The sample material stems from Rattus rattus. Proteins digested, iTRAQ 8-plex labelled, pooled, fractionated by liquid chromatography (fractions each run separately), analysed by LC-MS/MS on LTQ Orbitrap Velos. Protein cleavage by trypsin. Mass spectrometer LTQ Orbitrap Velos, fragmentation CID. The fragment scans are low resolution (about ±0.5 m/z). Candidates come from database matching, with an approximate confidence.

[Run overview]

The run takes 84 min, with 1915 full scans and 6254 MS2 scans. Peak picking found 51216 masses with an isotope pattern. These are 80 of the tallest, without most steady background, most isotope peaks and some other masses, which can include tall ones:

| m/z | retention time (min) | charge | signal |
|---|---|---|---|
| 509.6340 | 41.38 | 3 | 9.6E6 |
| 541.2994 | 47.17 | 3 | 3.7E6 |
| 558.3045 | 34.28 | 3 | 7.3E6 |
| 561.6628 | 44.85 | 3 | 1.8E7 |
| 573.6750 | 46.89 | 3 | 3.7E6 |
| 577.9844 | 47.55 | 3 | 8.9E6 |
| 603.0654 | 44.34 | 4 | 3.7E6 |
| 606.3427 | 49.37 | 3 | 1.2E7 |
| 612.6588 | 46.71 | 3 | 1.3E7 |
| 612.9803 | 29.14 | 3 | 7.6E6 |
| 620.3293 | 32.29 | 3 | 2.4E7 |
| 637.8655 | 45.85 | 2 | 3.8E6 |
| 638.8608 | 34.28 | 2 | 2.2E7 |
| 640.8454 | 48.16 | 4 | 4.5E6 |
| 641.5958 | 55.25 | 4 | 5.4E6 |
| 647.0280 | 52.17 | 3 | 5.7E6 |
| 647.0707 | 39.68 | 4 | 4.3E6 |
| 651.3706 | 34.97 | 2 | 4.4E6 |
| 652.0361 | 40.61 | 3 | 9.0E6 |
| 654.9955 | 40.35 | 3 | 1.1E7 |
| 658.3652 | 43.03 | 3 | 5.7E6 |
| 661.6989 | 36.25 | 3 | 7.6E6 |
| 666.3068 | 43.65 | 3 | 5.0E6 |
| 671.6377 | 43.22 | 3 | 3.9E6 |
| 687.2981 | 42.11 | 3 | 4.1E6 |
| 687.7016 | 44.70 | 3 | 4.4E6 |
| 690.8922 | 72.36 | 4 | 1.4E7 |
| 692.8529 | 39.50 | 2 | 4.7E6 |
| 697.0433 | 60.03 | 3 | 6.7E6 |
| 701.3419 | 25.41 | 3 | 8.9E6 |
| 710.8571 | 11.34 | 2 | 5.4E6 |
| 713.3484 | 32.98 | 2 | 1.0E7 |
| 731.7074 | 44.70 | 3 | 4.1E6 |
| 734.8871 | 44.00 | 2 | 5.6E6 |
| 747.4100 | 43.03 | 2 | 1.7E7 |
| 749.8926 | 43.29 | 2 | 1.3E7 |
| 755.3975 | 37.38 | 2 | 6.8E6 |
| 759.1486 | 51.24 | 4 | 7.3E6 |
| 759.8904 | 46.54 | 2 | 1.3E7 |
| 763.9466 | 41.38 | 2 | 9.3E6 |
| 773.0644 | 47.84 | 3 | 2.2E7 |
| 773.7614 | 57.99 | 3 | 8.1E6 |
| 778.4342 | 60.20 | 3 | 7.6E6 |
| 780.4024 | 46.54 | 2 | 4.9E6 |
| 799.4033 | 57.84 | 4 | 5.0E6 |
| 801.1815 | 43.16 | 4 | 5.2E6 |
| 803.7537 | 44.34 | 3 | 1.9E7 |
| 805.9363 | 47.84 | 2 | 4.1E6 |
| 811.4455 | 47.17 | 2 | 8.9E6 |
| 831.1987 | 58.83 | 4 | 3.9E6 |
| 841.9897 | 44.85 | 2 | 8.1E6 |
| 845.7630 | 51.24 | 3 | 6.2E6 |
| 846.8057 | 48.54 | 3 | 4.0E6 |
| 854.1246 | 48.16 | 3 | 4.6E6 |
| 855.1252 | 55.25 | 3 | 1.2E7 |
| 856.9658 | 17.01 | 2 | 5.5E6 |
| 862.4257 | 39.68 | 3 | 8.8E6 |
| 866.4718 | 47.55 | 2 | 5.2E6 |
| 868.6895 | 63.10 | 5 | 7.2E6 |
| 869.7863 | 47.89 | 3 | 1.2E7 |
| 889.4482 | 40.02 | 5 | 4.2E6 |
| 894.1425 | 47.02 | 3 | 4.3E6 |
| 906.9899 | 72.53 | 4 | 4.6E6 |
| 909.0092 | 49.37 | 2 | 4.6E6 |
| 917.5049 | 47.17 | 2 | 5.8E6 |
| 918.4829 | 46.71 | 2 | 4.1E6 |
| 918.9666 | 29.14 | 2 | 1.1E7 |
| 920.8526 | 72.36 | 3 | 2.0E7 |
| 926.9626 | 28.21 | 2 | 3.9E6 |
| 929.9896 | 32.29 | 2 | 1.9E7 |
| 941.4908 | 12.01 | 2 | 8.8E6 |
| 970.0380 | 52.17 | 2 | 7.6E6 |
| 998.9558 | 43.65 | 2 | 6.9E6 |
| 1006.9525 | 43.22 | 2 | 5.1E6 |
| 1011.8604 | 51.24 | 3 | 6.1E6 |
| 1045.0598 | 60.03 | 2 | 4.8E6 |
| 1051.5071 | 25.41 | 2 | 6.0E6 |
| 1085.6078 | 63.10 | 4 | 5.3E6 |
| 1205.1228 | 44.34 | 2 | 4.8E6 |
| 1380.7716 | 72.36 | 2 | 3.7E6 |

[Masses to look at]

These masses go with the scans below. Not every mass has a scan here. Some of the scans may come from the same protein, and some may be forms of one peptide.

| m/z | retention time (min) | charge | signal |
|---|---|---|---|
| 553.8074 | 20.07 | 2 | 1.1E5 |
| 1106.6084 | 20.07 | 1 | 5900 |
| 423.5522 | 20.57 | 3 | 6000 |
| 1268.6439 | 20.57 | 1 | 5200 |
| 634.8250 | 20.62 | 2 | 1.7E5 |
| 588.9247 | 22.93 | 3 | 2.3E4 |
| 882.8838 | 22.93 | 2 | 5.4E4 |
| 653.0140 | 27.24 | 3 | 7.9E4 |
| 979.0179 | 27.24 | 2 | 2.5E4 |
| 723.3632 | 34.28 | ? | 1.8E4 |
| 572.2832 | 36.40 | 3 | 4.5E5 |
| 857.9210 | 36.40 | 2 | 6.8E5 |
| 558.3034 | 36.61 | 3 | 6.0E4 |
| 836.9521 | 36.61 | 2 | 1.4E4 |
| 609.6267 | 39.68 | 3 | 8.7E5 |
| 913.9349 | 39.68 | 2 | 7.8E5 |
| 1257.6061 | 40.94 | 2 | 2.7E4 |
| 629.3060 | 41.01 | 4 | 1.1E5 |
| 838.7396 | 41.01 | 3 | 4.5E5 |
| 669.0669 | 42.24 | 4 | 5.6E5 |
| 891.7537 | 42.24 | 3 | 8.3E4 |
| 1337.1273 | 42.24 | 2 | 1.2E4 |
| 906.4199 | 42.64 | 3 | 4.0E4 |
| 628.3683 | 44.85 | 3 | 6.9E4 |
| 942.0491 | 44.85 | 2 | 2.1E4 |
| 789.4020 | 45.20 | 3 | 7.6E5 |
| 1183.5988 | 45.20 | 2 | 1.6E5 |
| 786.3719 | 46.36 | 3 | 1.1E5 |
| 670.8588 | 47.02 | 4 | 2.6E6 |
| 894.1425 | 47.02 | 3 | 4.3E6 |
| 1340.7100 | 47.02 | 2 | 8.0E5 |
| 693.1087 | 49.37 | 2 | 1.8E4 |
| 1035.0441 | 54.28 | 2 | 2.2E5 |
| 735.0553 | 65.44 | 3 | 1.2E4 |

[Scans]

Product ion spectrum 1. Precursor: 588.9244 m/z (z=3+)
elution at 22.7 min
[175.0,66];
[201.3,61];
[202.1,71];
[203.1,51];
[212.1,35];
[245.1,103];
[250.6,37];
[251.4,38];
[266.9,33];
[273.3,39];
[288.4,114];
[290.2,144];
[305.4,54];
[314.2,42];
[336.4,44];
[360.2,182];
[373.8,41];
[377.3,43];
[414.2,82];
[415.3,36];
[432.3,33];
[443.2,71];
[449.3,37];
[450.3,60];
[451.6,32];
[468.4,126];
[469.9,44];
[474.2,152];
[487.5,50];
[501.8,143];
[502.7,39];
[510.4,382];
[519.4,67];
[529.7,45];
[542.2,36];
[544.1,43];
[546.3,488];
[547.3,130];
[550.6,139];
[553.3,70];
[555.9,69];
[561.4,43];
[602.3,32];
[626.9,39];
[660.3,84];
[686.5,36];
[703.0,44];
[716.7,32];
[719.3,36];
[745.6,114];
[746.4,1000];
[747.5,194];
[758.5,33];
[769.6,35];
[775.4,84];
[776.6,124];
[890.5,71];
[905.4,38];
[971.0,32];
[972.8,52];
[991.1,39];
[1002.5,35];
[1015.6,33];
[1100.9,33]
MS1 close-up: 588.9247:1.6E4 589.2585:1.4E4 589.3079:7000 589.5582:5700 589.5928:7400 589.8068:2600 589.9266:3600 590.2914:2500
Rank 1: (+304.21)-YDYPM(+15.99)DNPNC(+57.02)R
Confidence: 0.99
Protein: Phosphatidylinositol 4-kinase type 2-alpha (Pi4k2a, Q99M64, Rattus norvegicus)
Fragment ions:
449.3  y3
546.3  y4
660.3  y5
775.4  y6
510.4  y8^2
468.4  b1
746.4  b3
553.3  b6^2
432.3  y3-NH3
905.4  y7-NH3
1002.5  y8-NH3
547.3  y4 isotope
747.5  b3 isotope

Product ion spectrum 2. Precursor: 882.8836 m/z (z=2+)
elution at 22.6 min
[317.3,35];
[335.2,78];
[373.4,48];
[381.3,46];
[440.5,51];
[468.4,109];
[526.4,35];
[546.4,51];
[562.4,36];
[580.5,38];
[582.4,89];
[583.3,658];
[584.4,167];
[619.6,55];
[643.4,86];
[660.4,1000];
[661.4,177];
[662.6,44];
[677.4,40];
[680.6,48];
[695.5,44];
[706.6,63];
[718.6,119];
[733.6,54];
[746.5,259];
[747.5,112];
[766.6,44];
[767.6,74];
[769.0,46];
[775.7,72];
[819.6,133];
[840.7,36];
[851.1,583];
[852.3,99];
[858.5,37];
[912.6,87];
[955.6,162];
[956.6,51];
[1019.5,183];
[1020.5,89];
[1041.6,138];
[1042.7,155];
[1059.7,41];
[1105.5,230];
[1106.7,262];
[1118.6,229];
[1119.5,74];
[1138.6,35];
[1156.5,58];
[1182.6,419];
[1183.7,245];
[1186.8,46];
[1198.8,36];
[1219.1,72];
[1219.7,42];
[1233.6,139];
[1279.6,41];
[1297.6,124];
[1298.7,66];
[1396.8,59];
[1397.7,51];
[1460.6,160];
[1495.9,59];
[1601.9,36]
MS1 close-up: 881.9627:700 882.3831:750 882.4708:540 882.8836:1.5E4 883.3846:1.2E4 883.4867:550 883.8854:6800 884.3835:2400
Same neutral mass as scan 1, at another charge and at about the same time. Shared peaks include scan 1's b1, b3, y4 and y5.
Rank 1: (+304.21)-YDYPM(+15.99)DNPNC(+57.02)R
Confidence: 0.99
Protein: Phosphatidylinositol 4-kinase type 2-alpha (Pi4k2a, Q99M64, Rattus norvegicus)
Fragment ions:
335.2  y2
546.4  y4
660.4  y5
1019.5  y8
1182.6  y9
1297.6  y10
468.4  b1
583.3  b2
746.5  b3
1105.5  b6
1219.7  b7
317.3  y2-H2O
643.4  y5-NH3
1279.6  y10-H2O
718.6  a3
584.4  b2 isotope
661.4  y5 isotope
747.5  b3 isotope
1020.5  y8 isotope
1183.7  y9 isotope

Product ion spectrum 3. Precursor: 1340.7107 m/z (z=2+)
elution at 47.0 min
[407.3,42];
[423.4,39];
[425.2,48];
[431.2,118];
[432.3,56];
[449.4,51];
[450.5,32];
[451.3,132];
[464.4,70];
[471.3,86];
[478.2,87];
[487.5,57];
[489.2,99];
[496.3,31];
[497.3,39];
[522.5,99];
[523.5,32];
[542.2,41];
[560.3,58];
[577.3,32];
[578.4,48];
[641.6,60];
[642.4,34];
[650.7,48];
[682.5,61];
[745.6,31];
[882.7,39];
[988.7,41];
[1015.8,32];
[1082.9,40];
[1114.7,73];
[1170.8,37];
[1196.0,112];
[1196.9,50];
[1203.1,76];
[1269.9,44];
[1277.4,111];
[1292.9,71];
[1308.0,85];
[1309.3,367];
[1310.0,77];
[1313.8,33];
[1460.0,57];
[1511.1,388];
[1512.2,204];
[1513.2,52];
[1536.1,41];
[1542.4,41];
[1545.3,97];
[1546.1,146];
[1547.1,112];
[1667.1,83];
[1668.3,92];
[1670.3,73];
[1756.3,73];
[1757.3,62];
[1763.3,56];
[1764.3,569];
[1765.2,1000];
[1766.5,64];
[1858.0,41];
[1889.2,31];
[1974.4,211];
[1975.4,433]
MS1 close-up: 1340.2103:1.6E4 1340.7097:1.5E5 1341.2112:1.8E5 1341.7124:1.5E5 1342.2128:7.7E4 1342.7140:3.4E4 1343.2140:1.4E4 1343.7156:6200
Rank 1: (+42.01)-SM(+15.99)PDAM(+15.99)PLPGVGEELK(+304.21)QAK(+304.21)
Confidence: 0.99
Protein: Adenosylhomocysteinase-like 1 (Ahcyl1, A0A8L2UQN5, Rattus norvegicus)
Fragment ions:
451.3  y1
522.5  y2
650.7  y3
1082.9  y4
1196.0  y5
1511.1  y8
1667.1  y10
1764.3  y11
882.7  y11^2
1974.4  y13
1203.1  y17^2
489.2  b4
560.3  b5
1170.8  b11
1308.0  y6-NH3
471.3  b4-H2O
542.2  b5-H2O
523.5  y2 isotope
1196.9  y5 isotope
1512.2  y8 isotope

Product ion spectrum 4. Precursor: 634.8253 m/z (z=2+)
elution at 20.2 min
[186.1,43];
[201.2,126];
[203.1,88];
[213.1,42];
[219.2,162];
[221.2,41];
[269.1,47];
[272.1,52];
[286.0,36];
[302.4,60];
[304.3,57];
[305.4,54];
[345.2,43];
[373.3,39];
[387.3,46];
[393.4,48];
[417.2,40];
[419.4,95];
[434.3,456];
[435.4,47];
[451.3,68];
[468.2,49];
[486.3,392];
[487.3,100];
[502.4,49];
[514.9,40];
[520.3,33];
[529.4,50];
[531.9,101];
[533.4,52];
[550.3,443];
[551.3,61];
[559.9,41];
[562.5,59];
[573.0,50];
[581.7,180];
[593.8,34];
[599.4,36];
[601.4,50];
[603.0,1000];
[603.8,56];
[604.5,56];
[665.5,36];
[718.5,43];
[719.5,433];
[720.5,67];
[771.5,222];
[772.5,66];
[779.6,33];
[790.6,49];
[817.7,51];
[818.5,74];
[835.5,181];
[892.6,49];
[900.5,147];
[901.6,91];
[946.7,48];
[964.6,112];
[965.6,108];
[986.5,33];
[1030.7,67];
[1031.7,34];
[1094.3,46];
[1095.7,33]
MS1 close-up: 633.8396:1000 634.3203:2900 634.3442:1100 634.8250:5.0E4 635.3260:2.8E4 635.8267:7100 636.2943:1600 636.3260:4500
Rank 1: (+304.21)-EGLDVM(+15.99)ER
Confidence: 0.99
Protein: E3 ubiquitin-protein ligase MARCHF5 (Marchf5, B0BNF6, Rattus norvegicus)
Fragment ions:
304.3  y2
451.3  y3
550.3  y4
665.5  y5
835.5  y7
434.3  b1
604.5  b3
719.5  b4
818.5  b5
533.4  y4-NH3
435.4  b1 isotope
551.3  y4 isotope
720.5  b4 isotope

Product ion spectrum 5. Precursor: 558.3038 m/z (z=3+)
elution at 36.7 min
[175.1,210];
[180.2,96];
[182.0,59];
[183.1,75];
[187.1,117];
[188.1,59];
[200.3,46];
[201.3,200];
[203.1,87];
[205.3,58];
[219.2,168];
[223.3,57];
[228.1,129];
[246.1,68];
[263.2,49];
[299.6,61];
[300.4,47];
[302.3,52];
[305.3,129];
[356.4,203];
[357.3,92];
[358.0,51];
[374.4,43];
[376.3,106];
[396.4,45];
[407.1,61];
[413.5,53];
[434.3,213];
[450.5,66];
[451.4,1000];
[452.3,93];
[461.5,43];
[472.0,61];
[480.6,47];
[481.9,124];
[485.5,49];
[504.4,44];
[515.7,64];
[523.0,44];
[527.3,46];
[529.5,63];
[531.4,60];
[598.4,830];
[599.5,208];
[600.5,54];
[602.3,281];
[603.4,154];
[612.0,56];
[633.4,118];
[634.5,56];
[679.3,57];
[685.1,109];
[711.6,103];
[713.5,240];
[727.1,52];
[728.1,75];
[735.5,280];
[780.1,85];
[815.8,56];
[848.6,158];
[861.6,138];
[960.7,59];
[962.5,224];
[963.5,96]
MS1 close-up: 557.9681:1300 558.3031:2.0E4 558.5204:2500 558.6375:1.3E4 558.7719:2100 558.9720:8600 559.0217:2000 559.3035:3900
Rank 1: (+304.21)-EDGELNLM(+15.99)K(+304.21)
Confidence: 0.95
Protein: FACT complex subunit (Supt16h, D4A4J0, Rattus norvegicus)
Fragment ions:
451.4  y1
598.4  y2
711.6  y3
356.4  y3^2
413.5  y4^2
434.3  b1
735.5  b4
848.6  b5
962.5  b6
481.9  b6^2
531.4  b2-H2O
452.3  y1 isotope
599.5  y2 isotope
963.5  b6 isotope

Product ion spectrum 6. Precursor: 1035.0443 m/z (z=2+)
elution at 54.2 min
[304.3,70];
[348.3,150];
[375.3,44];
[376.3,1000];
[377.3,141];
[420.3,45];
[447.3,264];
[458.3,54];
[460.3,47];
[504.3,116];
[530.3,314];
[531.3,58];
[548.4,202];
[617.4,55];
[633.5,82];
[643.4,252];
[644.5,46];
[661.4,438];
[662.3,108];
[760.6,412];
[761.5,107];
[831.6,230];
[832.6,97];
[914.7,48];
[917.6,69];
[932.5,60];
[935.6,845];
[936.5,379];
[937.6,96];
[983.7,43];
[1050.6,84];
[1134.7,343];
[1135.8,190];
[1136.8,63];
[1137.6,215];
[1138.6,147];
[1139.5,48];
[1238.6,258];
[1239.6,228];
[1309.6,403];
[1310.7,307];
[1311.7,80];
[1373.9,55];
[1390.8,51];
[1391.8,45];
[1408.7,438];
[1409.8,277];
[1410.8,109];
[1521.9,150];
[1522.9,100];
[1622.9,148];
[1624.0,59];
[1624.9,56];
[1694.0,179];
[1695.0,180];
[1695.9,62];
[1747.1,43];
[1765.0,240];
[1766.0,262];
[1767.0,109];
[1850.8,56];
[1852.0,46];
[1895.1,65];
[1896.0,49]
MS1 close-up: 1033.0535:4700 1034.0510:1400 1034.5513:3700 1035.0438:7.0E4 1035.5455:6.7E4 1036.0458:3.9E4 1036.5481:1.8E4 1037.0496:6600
Rank 1: (+304.21)-AATIVATSDGSLW(+31.99)GLDR
Confidence: 0.85
Competing matches: other (0.15)
Protein: cAMP-dependent protein kinase type II-alpha regulatory subunit (Prkar2a, P12368, Rattus norvegicus)
Fragment ions:
460.3  y4
935.6  y8
1050.6  y9
1137.6  y10
1238.6  y11
1309.6  y12
1408.7  y13
1521.9  y14
1622.9  y15
1694.0  y16
376.3  b1
447.3  b2
548.4  b3
661.4  b4
760.6  b5
831.6  b6
932.5  b7
1134.7  b9
1895.1  b16
917.6  y8-H2O
1390.8  y13-H2O
530.3  b3-H2O
643.4  b4-H2O
914.7  b7-H2O
1373.9  b12-H2O
348.3  a1
633.5  a4
377.3  b1 isotope
662.3  b4 isotope
761.5  b5 isotope
832.6  b6 isotope
936.5  y8 isotope
1135.8  b9 isotope
1138.6  y10 isotope
1239.6  y11 isotope
1310.7  y12 isotope
1409.8  y13 isotope
1522.9  y14 isotope
1624.0  y15 isotope
1695.0  y16 isotope
1896.0  b16 isotope

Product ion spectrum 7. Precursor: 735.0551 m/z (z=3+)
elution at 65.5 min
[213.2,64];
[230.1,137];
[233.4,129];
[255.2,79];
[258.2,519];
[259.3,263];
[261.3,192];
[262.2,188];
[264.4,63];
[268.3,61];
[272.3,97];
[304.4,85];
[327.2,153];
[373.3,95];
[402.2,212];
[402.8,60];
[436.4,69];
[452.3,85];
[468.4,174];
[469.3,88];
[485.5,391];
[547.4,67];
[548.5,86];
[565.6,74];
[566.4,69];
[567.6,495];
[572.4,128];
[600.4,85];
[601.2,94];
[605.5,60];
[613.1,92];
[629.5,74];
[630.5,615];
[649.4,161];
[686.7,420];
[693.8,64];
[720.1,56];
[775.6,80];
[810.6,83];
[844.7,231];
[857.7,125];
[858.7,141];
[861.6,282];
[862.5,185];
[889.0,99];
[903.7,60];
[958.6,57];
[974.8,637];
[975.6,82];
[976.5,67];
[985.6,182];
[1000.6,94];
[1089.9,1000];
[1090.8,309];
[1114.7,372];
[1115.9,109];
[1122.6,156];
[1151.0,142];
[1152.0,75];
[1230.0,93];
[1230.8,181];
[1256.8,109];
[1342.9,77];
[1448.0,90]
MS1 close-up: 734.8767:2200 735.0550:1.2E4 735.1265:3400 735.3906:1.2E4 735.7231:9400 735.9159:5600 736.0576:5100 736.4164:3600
Rank 1: (+304.21)-YVFFLDPC(+57.02)NLDLINR
Confidence: 0.99
Protein: Choline transporter-like protein 1 (Slc44a1, Q8VII6, Rattus norvegicus)
Fragment ions:
402.2  y3
258.2  y4^2
630.5  y5
857.7  y7
1114.7  y9
1230.0  y10
1342.9  y11
468.4  b1
567.6  b2
861.6  b4
974.8  b5
1089.9  b6
272.3  y2-NH3
1000.6  y8-NH3
686.7  a3
862.5  b4 isotope
1090.8  b6 isotope
1115.9  y9 isotope

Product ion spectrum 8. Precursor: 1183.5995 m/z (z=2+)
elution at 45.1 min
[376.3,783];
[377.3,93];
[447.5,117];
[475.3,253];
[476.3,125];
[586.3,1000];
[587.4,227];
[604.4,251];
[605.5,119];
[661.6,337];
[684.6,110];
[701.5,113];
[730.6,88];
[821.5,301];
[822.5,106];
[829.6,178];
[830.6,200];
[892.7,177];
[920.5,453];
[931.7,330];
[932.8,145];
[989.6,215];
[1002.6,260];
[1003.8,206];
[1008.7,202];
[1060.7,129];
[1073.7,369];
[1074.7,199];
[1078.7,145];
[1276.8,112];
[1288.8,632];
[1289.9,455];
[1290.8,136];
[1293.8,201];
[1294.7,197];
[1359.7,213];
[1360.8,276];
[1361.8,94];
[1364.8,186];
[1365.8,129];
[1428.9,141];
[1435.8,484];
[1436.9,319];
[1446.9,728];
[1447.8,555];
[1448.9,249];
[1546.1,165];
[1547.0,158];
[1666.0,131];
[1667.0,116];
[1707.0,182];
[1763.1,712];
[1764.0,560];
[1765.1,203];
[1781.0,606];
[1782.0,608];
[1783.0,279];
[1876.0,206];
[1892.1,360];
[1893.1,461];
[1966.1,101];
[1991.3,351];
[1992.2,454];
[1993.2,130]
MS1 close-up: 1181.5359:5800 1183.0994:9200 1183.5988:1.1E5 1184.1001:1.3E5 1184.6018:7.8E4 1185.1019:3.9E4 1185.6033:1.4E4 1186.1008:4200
Rank 1: (+304.21)-AVEGC(+57.02)VSASQAATEDGQLLR
Confidence: 0.99
Protein: Talin 1 (Tln1, G3V852, Rattus norvegicus)
Fragment ions:
586.3  y5
701.5  y6
830.6  y7
931.7  y8
1002.6  y9
1073.7  y10
1288.8  y12
1359.7  y13
1446.9  y14
1546.1  y15
1763.1  y17
1892.1  y18
1991.3  y19
376.3  b1
475.3  b2
604.4  b3
661.6  b4
821.5  b5
920.5  b6
1078.7  b8
1293.8  b10
1364.8  b11
1435.8  b12
1666.0  b14
1781.0  b15
1966.1  b17
684.6  y6-NH3
1428.9  y14-H2O
989.6  b7-H2O
1060.7  b8-H2O
1276.8  b10-NH3
447.5  a2
892.7  a6
377.3  b1 isotope
587.4  y5 isotope
605.5  b3 isotope
822.5  b5 isotope
932.8  y8 isotope
1003.8  y9 isotope
1074.7  y10 isotope
1289.9  y12 isotope
1294.7  b10 isotope
1365.8  b11 isotope
1436.9  b12 isotope
1447.8  y14 isotope
1547.0  y15 isotope
1667.0  b14 isotope
1764.0  y17 isotope
1782.0  b15 isotope
1893.1  y18 isotope
1992.2  y19 isotope

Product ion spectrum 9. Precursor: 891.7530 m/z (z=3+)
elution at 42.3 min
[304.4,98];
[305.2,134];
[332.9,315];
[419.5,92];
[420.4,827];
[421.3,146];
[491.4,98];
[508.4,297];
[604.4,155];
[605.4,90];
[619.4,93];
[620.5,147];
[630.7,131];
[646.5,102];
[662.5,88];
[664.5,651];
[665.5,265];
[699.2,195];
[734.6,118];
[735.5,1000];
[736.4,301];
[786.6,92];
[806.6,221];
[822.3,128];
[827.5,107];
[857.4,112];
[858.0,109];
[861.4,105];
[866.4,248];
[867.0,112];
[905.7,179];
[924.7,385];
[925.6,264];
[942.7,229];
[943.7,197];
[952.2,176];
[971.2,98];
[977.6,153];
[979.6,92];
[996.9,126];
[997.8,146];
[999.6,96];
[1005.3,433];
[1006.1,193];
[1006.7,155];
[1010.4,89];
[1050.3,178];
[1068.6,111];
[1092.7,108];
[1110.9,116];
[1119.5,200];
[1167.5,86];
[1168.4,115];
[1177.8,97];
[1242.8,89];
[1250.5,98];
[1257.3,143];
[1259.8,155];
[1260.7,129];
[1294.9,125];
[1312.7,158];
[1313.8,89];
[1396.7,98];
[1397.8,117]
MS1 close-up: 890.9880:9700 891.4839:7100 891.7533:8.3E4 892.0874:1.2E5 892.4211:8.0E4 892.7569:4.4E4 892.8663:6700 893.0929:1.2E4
Rank 1: (+304.21)-DAEDAVYGRDGYDYDGYRLR
Confidence: 0.99
Protein: Serine/arginine-rich splicing factor 1 (Srsf1, A0A8I6GMR8, Rattus norvegicus)
Fragment ions:
304.4  y4^2
664.5  y5
332.9  y5^2
942.7  y7
420.4  b1
491.4  b2
620.5  b3
735.5  b4
806.6  b5
905.7  b6
1068.6  b7
1396.7  b10
699.2  b10^2
1005.3  b15^2
1250.5  b19^2
646.5  y5-H2O
1259.8  y10-H2O
421.3  b1 isotope
665.5  y5 isotope
736.4  b4 isotope
1260.7  y10-H2O isotope

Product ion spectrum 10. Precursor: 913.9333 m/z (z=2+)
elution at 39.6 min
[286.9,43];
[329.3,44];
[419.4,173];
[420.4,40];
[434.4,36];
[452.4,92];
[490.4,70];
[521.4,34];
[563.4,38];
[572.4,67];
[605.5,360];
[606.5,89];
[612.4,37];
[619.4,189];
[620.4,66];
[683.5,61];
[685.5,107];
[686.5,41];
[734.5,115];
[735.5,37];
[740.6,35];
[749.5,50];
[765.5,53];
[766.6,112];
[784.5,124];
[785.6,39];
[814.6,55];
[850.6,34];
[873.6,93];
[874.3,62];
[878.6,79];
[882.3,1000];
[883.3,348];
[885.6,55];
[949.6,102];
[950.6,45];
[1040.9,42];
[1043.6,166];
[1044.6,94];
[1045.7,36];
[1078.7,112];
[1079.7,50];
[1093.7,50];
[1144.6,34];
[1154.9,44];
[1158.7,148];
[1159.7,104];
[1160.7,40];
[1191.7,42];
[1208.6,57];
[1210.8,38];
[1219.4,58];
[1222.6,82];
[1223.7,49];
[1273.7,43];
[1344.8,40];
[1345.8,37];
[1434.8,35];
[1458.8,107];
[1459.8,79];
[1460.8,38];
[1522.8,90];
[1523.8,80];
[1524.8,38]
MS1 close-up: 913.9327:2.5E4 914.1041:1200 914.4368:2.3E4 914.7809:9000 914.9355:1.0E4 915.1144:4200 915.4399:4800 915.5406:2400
Rank 1: (+304.21)-NADC(+57.02)LAELNEAM(+15.99)R
Confidence: 0.99
Protein: Interferon regulatory factor 2 binding protein 1 (Irf2bp1, D4AAZ8, Rattus norvegicus)
Fragment ions:
749.5  y6
1222.6  y10
419.4  b1
490.4  b2
605.5  b3
765.5  b4
1078.7  b7
1191.7  b8
1434.8  b10
619.4  y5-NH3
850.6  a5
949.6  b6 or y8
420.4  b1 isotope
606.5  b3 isotope
620.4  y5-NH3 isotope
1079.7  b7 isotope
1223.7  y10 isotope

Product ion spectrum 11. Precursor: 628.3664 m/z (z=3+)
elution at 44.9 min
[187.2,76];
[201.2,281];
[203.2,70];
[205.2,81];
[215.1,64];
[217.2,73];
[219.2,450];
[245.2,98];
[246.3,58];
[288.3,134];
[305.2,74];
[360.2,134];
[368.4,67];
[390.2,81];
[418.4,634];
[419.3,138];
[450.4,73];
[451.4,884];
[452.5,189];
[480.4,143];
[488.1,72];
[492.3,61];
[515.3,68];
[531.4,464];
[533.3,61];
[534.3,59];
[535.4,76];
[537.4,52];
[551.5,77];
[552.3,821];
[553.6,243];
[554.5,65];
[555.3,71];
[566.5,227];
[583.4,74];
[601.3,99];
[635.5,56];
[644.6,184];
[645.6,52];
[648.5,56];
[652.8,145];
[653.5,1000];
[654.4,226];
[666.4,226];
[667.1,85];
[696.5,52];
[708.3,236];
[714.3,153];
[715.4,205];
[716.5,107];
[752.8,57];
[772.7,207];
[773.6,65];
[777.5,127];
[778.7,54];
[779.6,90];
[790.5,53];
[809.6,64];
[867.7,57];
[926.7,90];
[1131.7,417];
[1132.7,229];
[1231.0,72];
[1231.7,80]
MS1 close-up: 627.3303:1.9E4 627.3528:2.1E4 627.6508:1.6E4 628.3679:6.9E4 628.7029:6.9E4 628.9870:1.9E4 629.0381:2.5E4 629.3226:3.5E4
Rank 1: (+304.21)-IILQDEDVTTK(+304.21)
Confidence: 0.99
Protein: Plexin-A1 (Plxna1, A0A8I6AGW9, Rattus norvegicus)
Fragment ions:
451.4  y1
552.3  y2
653.5  y3
867.7  y5
418.4  b1
531.4  b2
644.6  b3
772.7  b4
1131.7  b7
566.5  b7^2
666.4  b9^2
535.4  y2-NH3
635.5  y3-H2O
390.2  a1
419.3  b1 isotope
452.5  y1 isotope
645.6  b3 isotope
654.4  y3 isotope
773.6  b4 isotope
1132.7  b7 isotope

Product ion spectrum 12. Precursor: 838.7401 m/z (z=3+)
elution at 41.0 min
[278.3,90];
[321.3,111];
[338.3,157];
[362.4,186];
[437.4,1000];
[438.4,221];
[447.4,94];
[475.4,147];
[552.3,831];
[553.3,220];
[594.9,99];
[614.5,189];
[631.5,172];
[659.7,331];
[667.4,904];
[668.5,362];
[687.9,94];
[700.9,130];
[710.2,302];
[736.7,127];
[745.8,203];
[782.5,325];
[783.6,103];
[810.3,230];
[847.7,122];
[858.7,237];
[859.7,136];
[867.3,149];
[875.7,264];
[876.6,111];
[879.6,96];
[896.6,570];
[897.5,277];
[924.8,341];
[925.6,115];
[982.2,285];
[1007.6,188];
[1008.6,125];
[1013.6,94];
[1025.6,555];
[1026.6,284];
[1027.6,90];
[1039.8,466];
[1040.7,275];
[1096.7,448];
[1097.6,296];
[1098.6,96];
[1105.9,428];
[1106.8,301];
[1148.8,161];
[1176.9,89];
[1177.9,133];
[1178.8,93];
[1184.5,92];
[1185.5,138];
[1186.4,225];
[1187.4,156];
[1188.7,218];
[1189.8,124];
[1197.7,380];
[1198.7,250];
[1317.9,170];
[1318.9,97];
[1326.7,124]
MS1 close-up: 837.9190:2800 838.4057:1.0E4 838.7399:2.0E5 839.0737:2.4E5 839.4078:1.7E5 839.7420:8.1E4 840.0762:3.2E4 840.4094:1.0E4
Rank 1: (+304.21)-GIRPFPSEETAENDDDVYR
Confidence: 0.99
Protein: Vav guanine nucleotide exchange factor 2 (Vav2, A0ABK0LN59, Rattus norvegicus)
Fragment ions:
338.3  y2
437.4  y3
552.3  y4
667.4  y5
782.5  y6
896.6  y7
1025.6  y8
1096.7  y9
1197.7  y10
1326.7  y11
362.4  b1
475.4  b2
631.5  b3
875.7  b5
1188.7  b8
1317.9  b9
659.7  b9^2
710.2  b10^2
745.8  b11^2
810.3  b12^2
867.3  b13^2
924.8  b14^2
982.2  b15^2
1039.8  b16^2
321.3  y2-NH3
1007.6  y8-H2O
614.5  b3-NH3
736.7  b11-H2O^2
447.4  a2
847.7  a5
858.7  b5-NH3 or b13-NH3^2
438.4  y3 isotope
553.3  y4 isotope
668.5  y5 isotope
783.6  y6 isotope
876.6  b5 isotope
897.5  y7 isotope
1026.6  y8 isotope
1097.6  y9 isotope
1189.8  b8 isotope
1198.7  y10 isotope
1318.9  b9 isotope

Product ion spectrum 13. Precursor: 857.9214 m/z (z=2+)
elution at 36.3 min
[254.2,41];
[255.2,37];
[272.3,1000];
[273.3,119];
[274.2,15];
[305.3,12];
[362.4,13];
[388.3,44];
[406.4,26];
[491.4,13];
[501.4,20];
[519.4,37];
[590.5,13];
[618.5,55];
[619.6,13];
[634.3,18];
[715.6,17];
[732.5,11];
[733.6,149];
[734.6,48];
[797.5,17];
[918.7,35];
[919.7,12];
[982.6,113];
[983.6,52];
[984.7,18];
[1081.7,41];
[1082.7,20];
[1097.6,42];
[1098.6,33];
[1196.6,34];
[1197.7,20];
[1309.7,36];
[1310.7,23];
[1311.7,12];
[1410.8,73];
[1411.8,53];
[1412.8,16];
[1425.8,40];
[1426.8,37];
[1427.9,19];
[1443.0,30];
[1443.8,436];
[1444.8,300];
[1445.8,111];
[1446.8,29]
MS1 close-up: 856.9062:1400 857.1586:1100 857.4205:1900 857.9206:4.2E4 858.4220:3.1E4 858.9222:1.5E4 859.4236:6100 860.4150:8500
Rank 1: (+304.21)-TLVDNAYSC(+57.02)DPR
Confidence: 0.99
Protein: DnaJ homolog subfamily C member 2 (Dnajc2, Q7TQ20, Rattus norvegicus)
Fragment ions:
272.3  y2
982.6  y8
1097.6  y9
1196.6  y10
1309.7  y11
406.4  b1
519.4  b2
618.5  b3
733.6  b4
918.7  b6
1081.7  b7
1443.8  b10
254.2  y2-H2O
501.4  b2-H2O
715.6  b4-H2O
1425.8  b10-H2O
491.4  a2
590.5  a3
619.6  b3 isotope
734.6  b4 isotope
919.7  b6 isotope
983.6  y8 isotope
1082.7  b7 isotope
1098.6  y9 isotope
1197.7  y10 isotope
1444.8  b10 isotope

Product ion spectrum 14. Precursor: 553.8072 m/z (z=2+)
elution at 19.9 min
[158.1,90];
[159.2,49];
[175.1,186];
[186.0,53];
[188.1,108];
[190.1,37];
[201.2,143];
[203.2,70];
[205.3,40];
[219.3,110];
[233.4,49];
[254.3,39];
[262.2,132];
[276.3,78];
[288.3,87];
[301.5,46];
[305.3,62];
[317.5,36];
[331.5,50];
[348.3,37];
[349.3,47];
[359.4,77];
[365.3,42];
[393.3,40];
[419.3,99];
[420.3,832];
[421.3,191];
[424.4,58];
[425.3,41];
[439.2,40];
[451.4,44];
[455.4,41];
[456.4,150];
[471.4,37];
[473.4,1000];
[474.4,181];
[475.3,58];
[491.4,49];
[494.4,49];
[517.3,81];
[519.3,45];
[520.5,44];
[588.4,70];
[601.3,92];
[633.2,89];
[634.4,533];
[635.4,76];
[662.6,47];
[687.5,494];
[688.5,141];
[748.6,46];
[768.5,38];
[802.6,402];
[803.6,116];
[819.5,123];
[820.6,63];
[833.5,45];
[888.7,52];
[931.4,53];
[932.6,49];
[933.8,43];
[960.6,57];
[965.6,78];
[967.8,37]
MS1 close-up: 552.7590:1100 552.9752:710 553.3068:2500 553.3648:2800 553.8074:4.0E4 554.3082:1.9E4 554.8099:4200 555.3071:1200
Rank 1: (+304.21)-DVDNALR
Confidence: 0.99
Protein: Talin 1 (Tln1, G3V852, Rattus norvegicus)
Fragment ions:
175.1  y1
288.3  y2
359.4  y3
473.4  y4
588.4  y5
687.5  y6
420.3  b1
519.3  b2
634.4  b3
819.5  b5
932.6  b6
158.1  y1-NH3
455.4  y4-H2O
456.4  y4-NH3
802.6  b5-NH3
491.4  a2
421.3  b1 isotope
474.4  y4 isotope
635.4  b3 isotope
688.5  y6 isotope
803.6  b5-NH3 isotope
820.6  b5 isotope

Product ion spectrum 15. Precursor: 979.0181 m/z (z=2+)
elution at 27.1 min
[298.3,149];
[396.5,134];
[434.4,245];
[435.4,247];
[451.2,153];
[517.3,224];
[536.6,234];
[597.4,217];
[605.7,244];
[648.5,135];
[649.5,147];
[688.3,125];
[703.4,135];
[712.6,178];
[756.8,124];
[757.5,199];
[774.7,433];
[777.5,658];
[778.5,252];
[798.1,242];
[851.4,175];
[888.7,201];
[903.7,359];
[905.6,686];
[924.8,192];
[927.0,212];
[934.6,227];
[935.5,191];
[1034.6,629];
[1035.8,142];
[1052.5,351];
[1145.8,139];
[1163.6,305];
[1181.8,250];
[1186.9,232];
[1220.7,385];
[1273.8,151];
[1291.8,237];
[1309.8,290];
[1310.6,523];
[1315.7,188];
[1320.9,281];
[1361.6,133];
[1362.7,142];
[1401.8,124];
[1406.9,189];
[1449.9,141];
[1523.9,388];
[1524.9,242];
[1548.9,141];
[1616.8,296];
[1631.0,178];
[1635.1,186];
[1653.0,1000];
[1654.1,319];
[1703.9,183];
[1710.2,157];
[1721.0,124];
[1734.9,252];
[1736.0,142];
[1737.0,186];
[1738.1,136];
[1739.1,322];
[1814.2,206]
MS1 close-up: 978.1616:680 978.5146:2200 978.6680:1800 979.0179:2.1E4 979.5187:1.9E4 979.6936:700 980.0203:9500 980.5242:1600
Rank 1: (+304.21)-ETIEQEK(+304.21)QAGES
Confidence: 0.99
Protein: Thymosin beta-4 (Tmsb4x, P62329, Rattus norvegicus)
Fragment ions:
1052.5  y7
1309.8  y9
1523.9  y11
434.4  b1
648.5  b3
777.5  b4
905.6  b5
1034.6  b6
798.1  b8^2
1291.8  y9-H2O
517.3  b2-H2O
1449.9  b7-NH3
778.5  b4 isotope
1035.8  b6 isotope
1524.9  y11 isotope

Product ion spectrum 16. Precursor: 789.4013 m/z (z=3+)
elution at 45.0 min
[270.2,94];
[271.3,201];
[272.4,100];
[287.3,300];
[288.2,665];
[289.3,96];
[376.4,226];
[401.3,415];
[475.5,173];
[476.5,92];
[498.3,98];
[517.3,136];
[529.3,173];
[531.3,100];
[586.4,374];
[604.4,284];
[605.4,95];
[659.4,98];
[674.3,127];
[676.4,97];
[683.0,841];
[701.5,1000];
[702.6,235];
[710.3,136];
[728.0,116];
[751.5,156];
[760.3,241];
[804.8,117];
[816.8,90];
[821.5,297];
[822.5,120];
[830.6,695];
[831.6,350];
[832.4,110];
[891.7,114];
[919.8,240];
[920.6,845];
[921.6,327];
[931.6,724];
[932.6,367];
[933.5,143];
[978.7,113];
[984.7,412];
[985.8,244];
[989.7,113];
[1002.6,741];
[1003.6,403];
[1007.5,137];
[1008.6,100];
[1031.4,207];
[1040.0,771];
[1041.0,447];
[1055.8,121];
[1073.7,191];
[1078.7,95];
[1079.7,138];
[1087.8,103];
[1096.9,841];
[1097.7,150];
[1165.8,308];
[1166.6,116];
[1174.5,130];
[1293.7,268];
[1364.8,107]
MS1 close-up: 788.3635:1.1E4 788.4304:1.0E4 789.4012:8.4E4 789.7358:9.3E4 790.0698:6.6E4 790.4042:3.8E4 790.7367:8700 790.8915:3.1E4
The same neutral mass as scan 8, at another charge and at about the same time. The peaks in common include scan 8's b10, b11, y5, y6, y7, y8, y9 and y10.
Rank 1: (+304.21)-AVEGC(+57.02)VSASQAATEDGQLLR
Confidence: 0.99
Protein: Talin 1 (Tln1, G3V852, Rattus norvegicus)
Fragment ions:
288.2  y2
401.3  y3
586.4  y5
701.5  y6
830.6  y7
931.6  y8
1002.6  y9
1073.7  y10
376.4  b1
475.5  b2
604.4  b3
821.5  b5
920.6  b6
1007.5  b7
1078.7  b8
1293.7  b10
1364.8  b11
683.0  b11^2
919.8  b16^2
1040.0  b18^2
1096.9  b19^2
271.3  y2-NH3
1087.8  b19-H2O^2
605.4  b3 isotope
702.6  y6 isotope
822.5  b5 isotope
831.6  y7 isotope
921.6  b6 isotope
932.6  y8 isotope
1003.6  y9 isotope
1008.6  b7 isotope

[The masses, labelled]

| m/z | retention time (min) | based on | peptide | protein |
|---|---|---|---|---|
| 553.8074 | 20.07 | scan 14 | (+304.21)-DVDNALR | Tln1 |
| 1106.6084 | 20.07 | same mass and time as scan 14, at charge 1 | (+304.21)-DVDNALR | Tln1 |
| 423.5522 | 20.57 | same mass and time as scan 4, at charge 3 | (+304.21)-EGLDVM(+15.99)ER | Marchf5 |
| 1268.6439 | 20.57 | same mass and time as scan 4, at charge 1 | (+304.21)-EGLDVM(+15.99)ER | Marchf5 |
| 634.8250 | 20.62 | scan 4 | (+304.21)-EGLDVM(+15.99)ER | Marchf5 |
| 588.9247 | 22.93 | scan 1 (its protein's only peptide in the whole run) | (+304.21)-YDYPM(+15.99)DNPNC(+57.02)R | Pi4k2a (rests on one peptide) |
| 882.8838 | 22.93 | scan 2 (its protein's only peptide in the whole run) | (+304.21)-YDYPM(+15.99)DNPNC(+57.02)R | Pi4k2a (rests on one peptide) |
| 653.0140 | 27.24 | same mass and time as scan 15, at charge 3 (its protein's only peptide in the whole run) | (+304.21)-ETIEQEK(+304.21)QAGES | Tmsb4x (rests on one peptide) |
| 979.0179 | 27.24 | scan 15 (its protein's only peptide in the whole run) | (+304.21)-ETIEQEK(+304.21)QAGES | Tmsb4x (rests on one peptide) |
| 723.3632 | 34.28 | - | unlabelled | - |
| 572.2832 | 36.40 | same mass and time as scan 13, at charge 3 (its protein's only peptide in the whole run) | (+304.21)-TLVDNAYSC(+57.02)DPR | Dnajc2 (rests on one peptide) |
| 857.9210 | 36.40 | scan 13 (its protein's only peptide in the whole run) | (+304.21)-TLVDNAYSC(+57.02)DPR | Dnajc2 (rests on one peptide) |
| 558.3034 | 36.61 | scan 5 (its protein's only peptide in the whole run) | (+304.21)-EDGELNLM(+15.99)K(+304.21) | Supt16h (rests on one peptide) |
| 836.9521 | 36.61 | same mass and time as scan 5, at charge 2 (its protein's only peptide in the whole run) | (+304.21)-EDGELNLM(+15.99)K(+304.21) | Supt16h (rests on one peptide) |
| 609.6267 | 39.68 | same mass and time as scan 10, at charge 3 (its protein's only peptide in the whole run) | (+304.21)-NADC(+57.02)LAELNEAM(+15.99)R | Irf2bp1 (rests on one peptide) |
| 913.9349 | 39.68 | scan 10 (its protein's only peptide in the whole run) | (+304.21)-NADC(+57.02)LAELNEAM(+15.99)R | Irf2bp1 (rests on one peptide) |
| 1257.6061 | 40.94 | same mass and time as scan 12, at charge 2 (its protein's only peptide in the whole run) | (+304.21)-GIRPFPSEETAENDDDVYR | Vav2 (rests on one peptide) |
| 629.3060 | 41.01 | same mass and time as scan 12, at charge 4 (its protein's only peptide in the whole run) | (+304.21)-GIRPFPSEETAENDDDVYR | Vav2 (rests on one peptide) |
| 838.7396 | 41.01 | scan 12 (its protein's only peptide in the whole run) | (+304.21)-GIRPFPSEETAENDDDVYR | Vav2 (rests on one peptide) |
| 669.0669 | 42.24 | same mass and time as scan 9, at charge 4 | (+304.21)-DAEDAVYGRDGYDYDGYRLR | Srsf1 |
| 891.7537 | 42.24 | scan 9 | (+304.21)-DAEDAVYGRDGYDYDGYRLR | Srsf1 |
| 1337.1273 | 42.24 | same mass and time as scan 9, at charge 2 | (+304.21)-DAEDAVYGRDGYDYDGYRLR | Srsf1 |
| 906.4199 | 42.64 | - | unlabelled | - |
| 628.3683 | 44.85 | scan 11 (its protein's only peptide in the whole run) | (+304.21)-IILQDEDVTTK(+304.21) | Plxna1 (rests on one peptide) |
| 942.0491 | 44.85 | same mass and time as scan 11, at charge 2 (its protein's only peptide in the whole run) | (+304.21)-IILQDEDVTTK(+304.21) | Plxna1 (rests on one peptide) |
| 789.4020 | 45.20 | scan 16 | (+304.21)-AVEGC(+57.02)VSASQAATEDGQLLR | Tln1 |
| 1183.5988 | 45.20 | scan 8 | (+304.21)-AVEGC(+57.02)VSASQAATEDGQLLR | Tln1 |
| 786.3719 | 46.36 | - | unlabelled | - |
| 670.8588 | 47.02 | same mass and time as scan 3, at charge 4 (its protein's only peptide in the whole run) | (+42.01)-SM(+15.99)PDAM(+15.99)PLPGVGEELK(+304.21)QAK(+304.21) | Ahcyl1 (rests on one peptide) |
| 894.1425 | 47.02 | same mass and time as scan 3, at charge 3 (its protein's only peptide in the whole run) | (+42.01)-SM(+15.99)PDAM(+15.99)PLPGVGEELK(+304.21)QAK(+304.21) | Ahcyl1 (rests on one peptide) |
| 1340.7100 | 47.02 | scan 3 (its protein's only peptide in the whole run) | (+42.01)-SM(+15.99)PDAM(+15.99)PLPGVGEELK(+304.21)QAK(+304.21) | Ahcyl1 (rests on one peptide) |
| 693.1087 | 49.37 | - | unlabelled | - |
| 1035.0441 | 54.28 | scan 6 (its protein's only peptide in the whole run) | (+304.21)-AATIVATSDGSLW(+31.99)GLDR | Prkar2a (rests on one peptide) |
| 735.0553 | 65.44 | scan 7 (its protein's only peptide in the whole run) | (+304.21)-YVFFLDPC(+57.02)NLDLINR | Slc44a1 (rests on one peptide) |

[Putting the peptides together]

- Scans 8, 14 and 16: 2 peptides of Talin 1 (Tln1, G3V852, Rattus norvegicus). These scans cover residues 795-814 and 1257-1263 of its 2590 residues.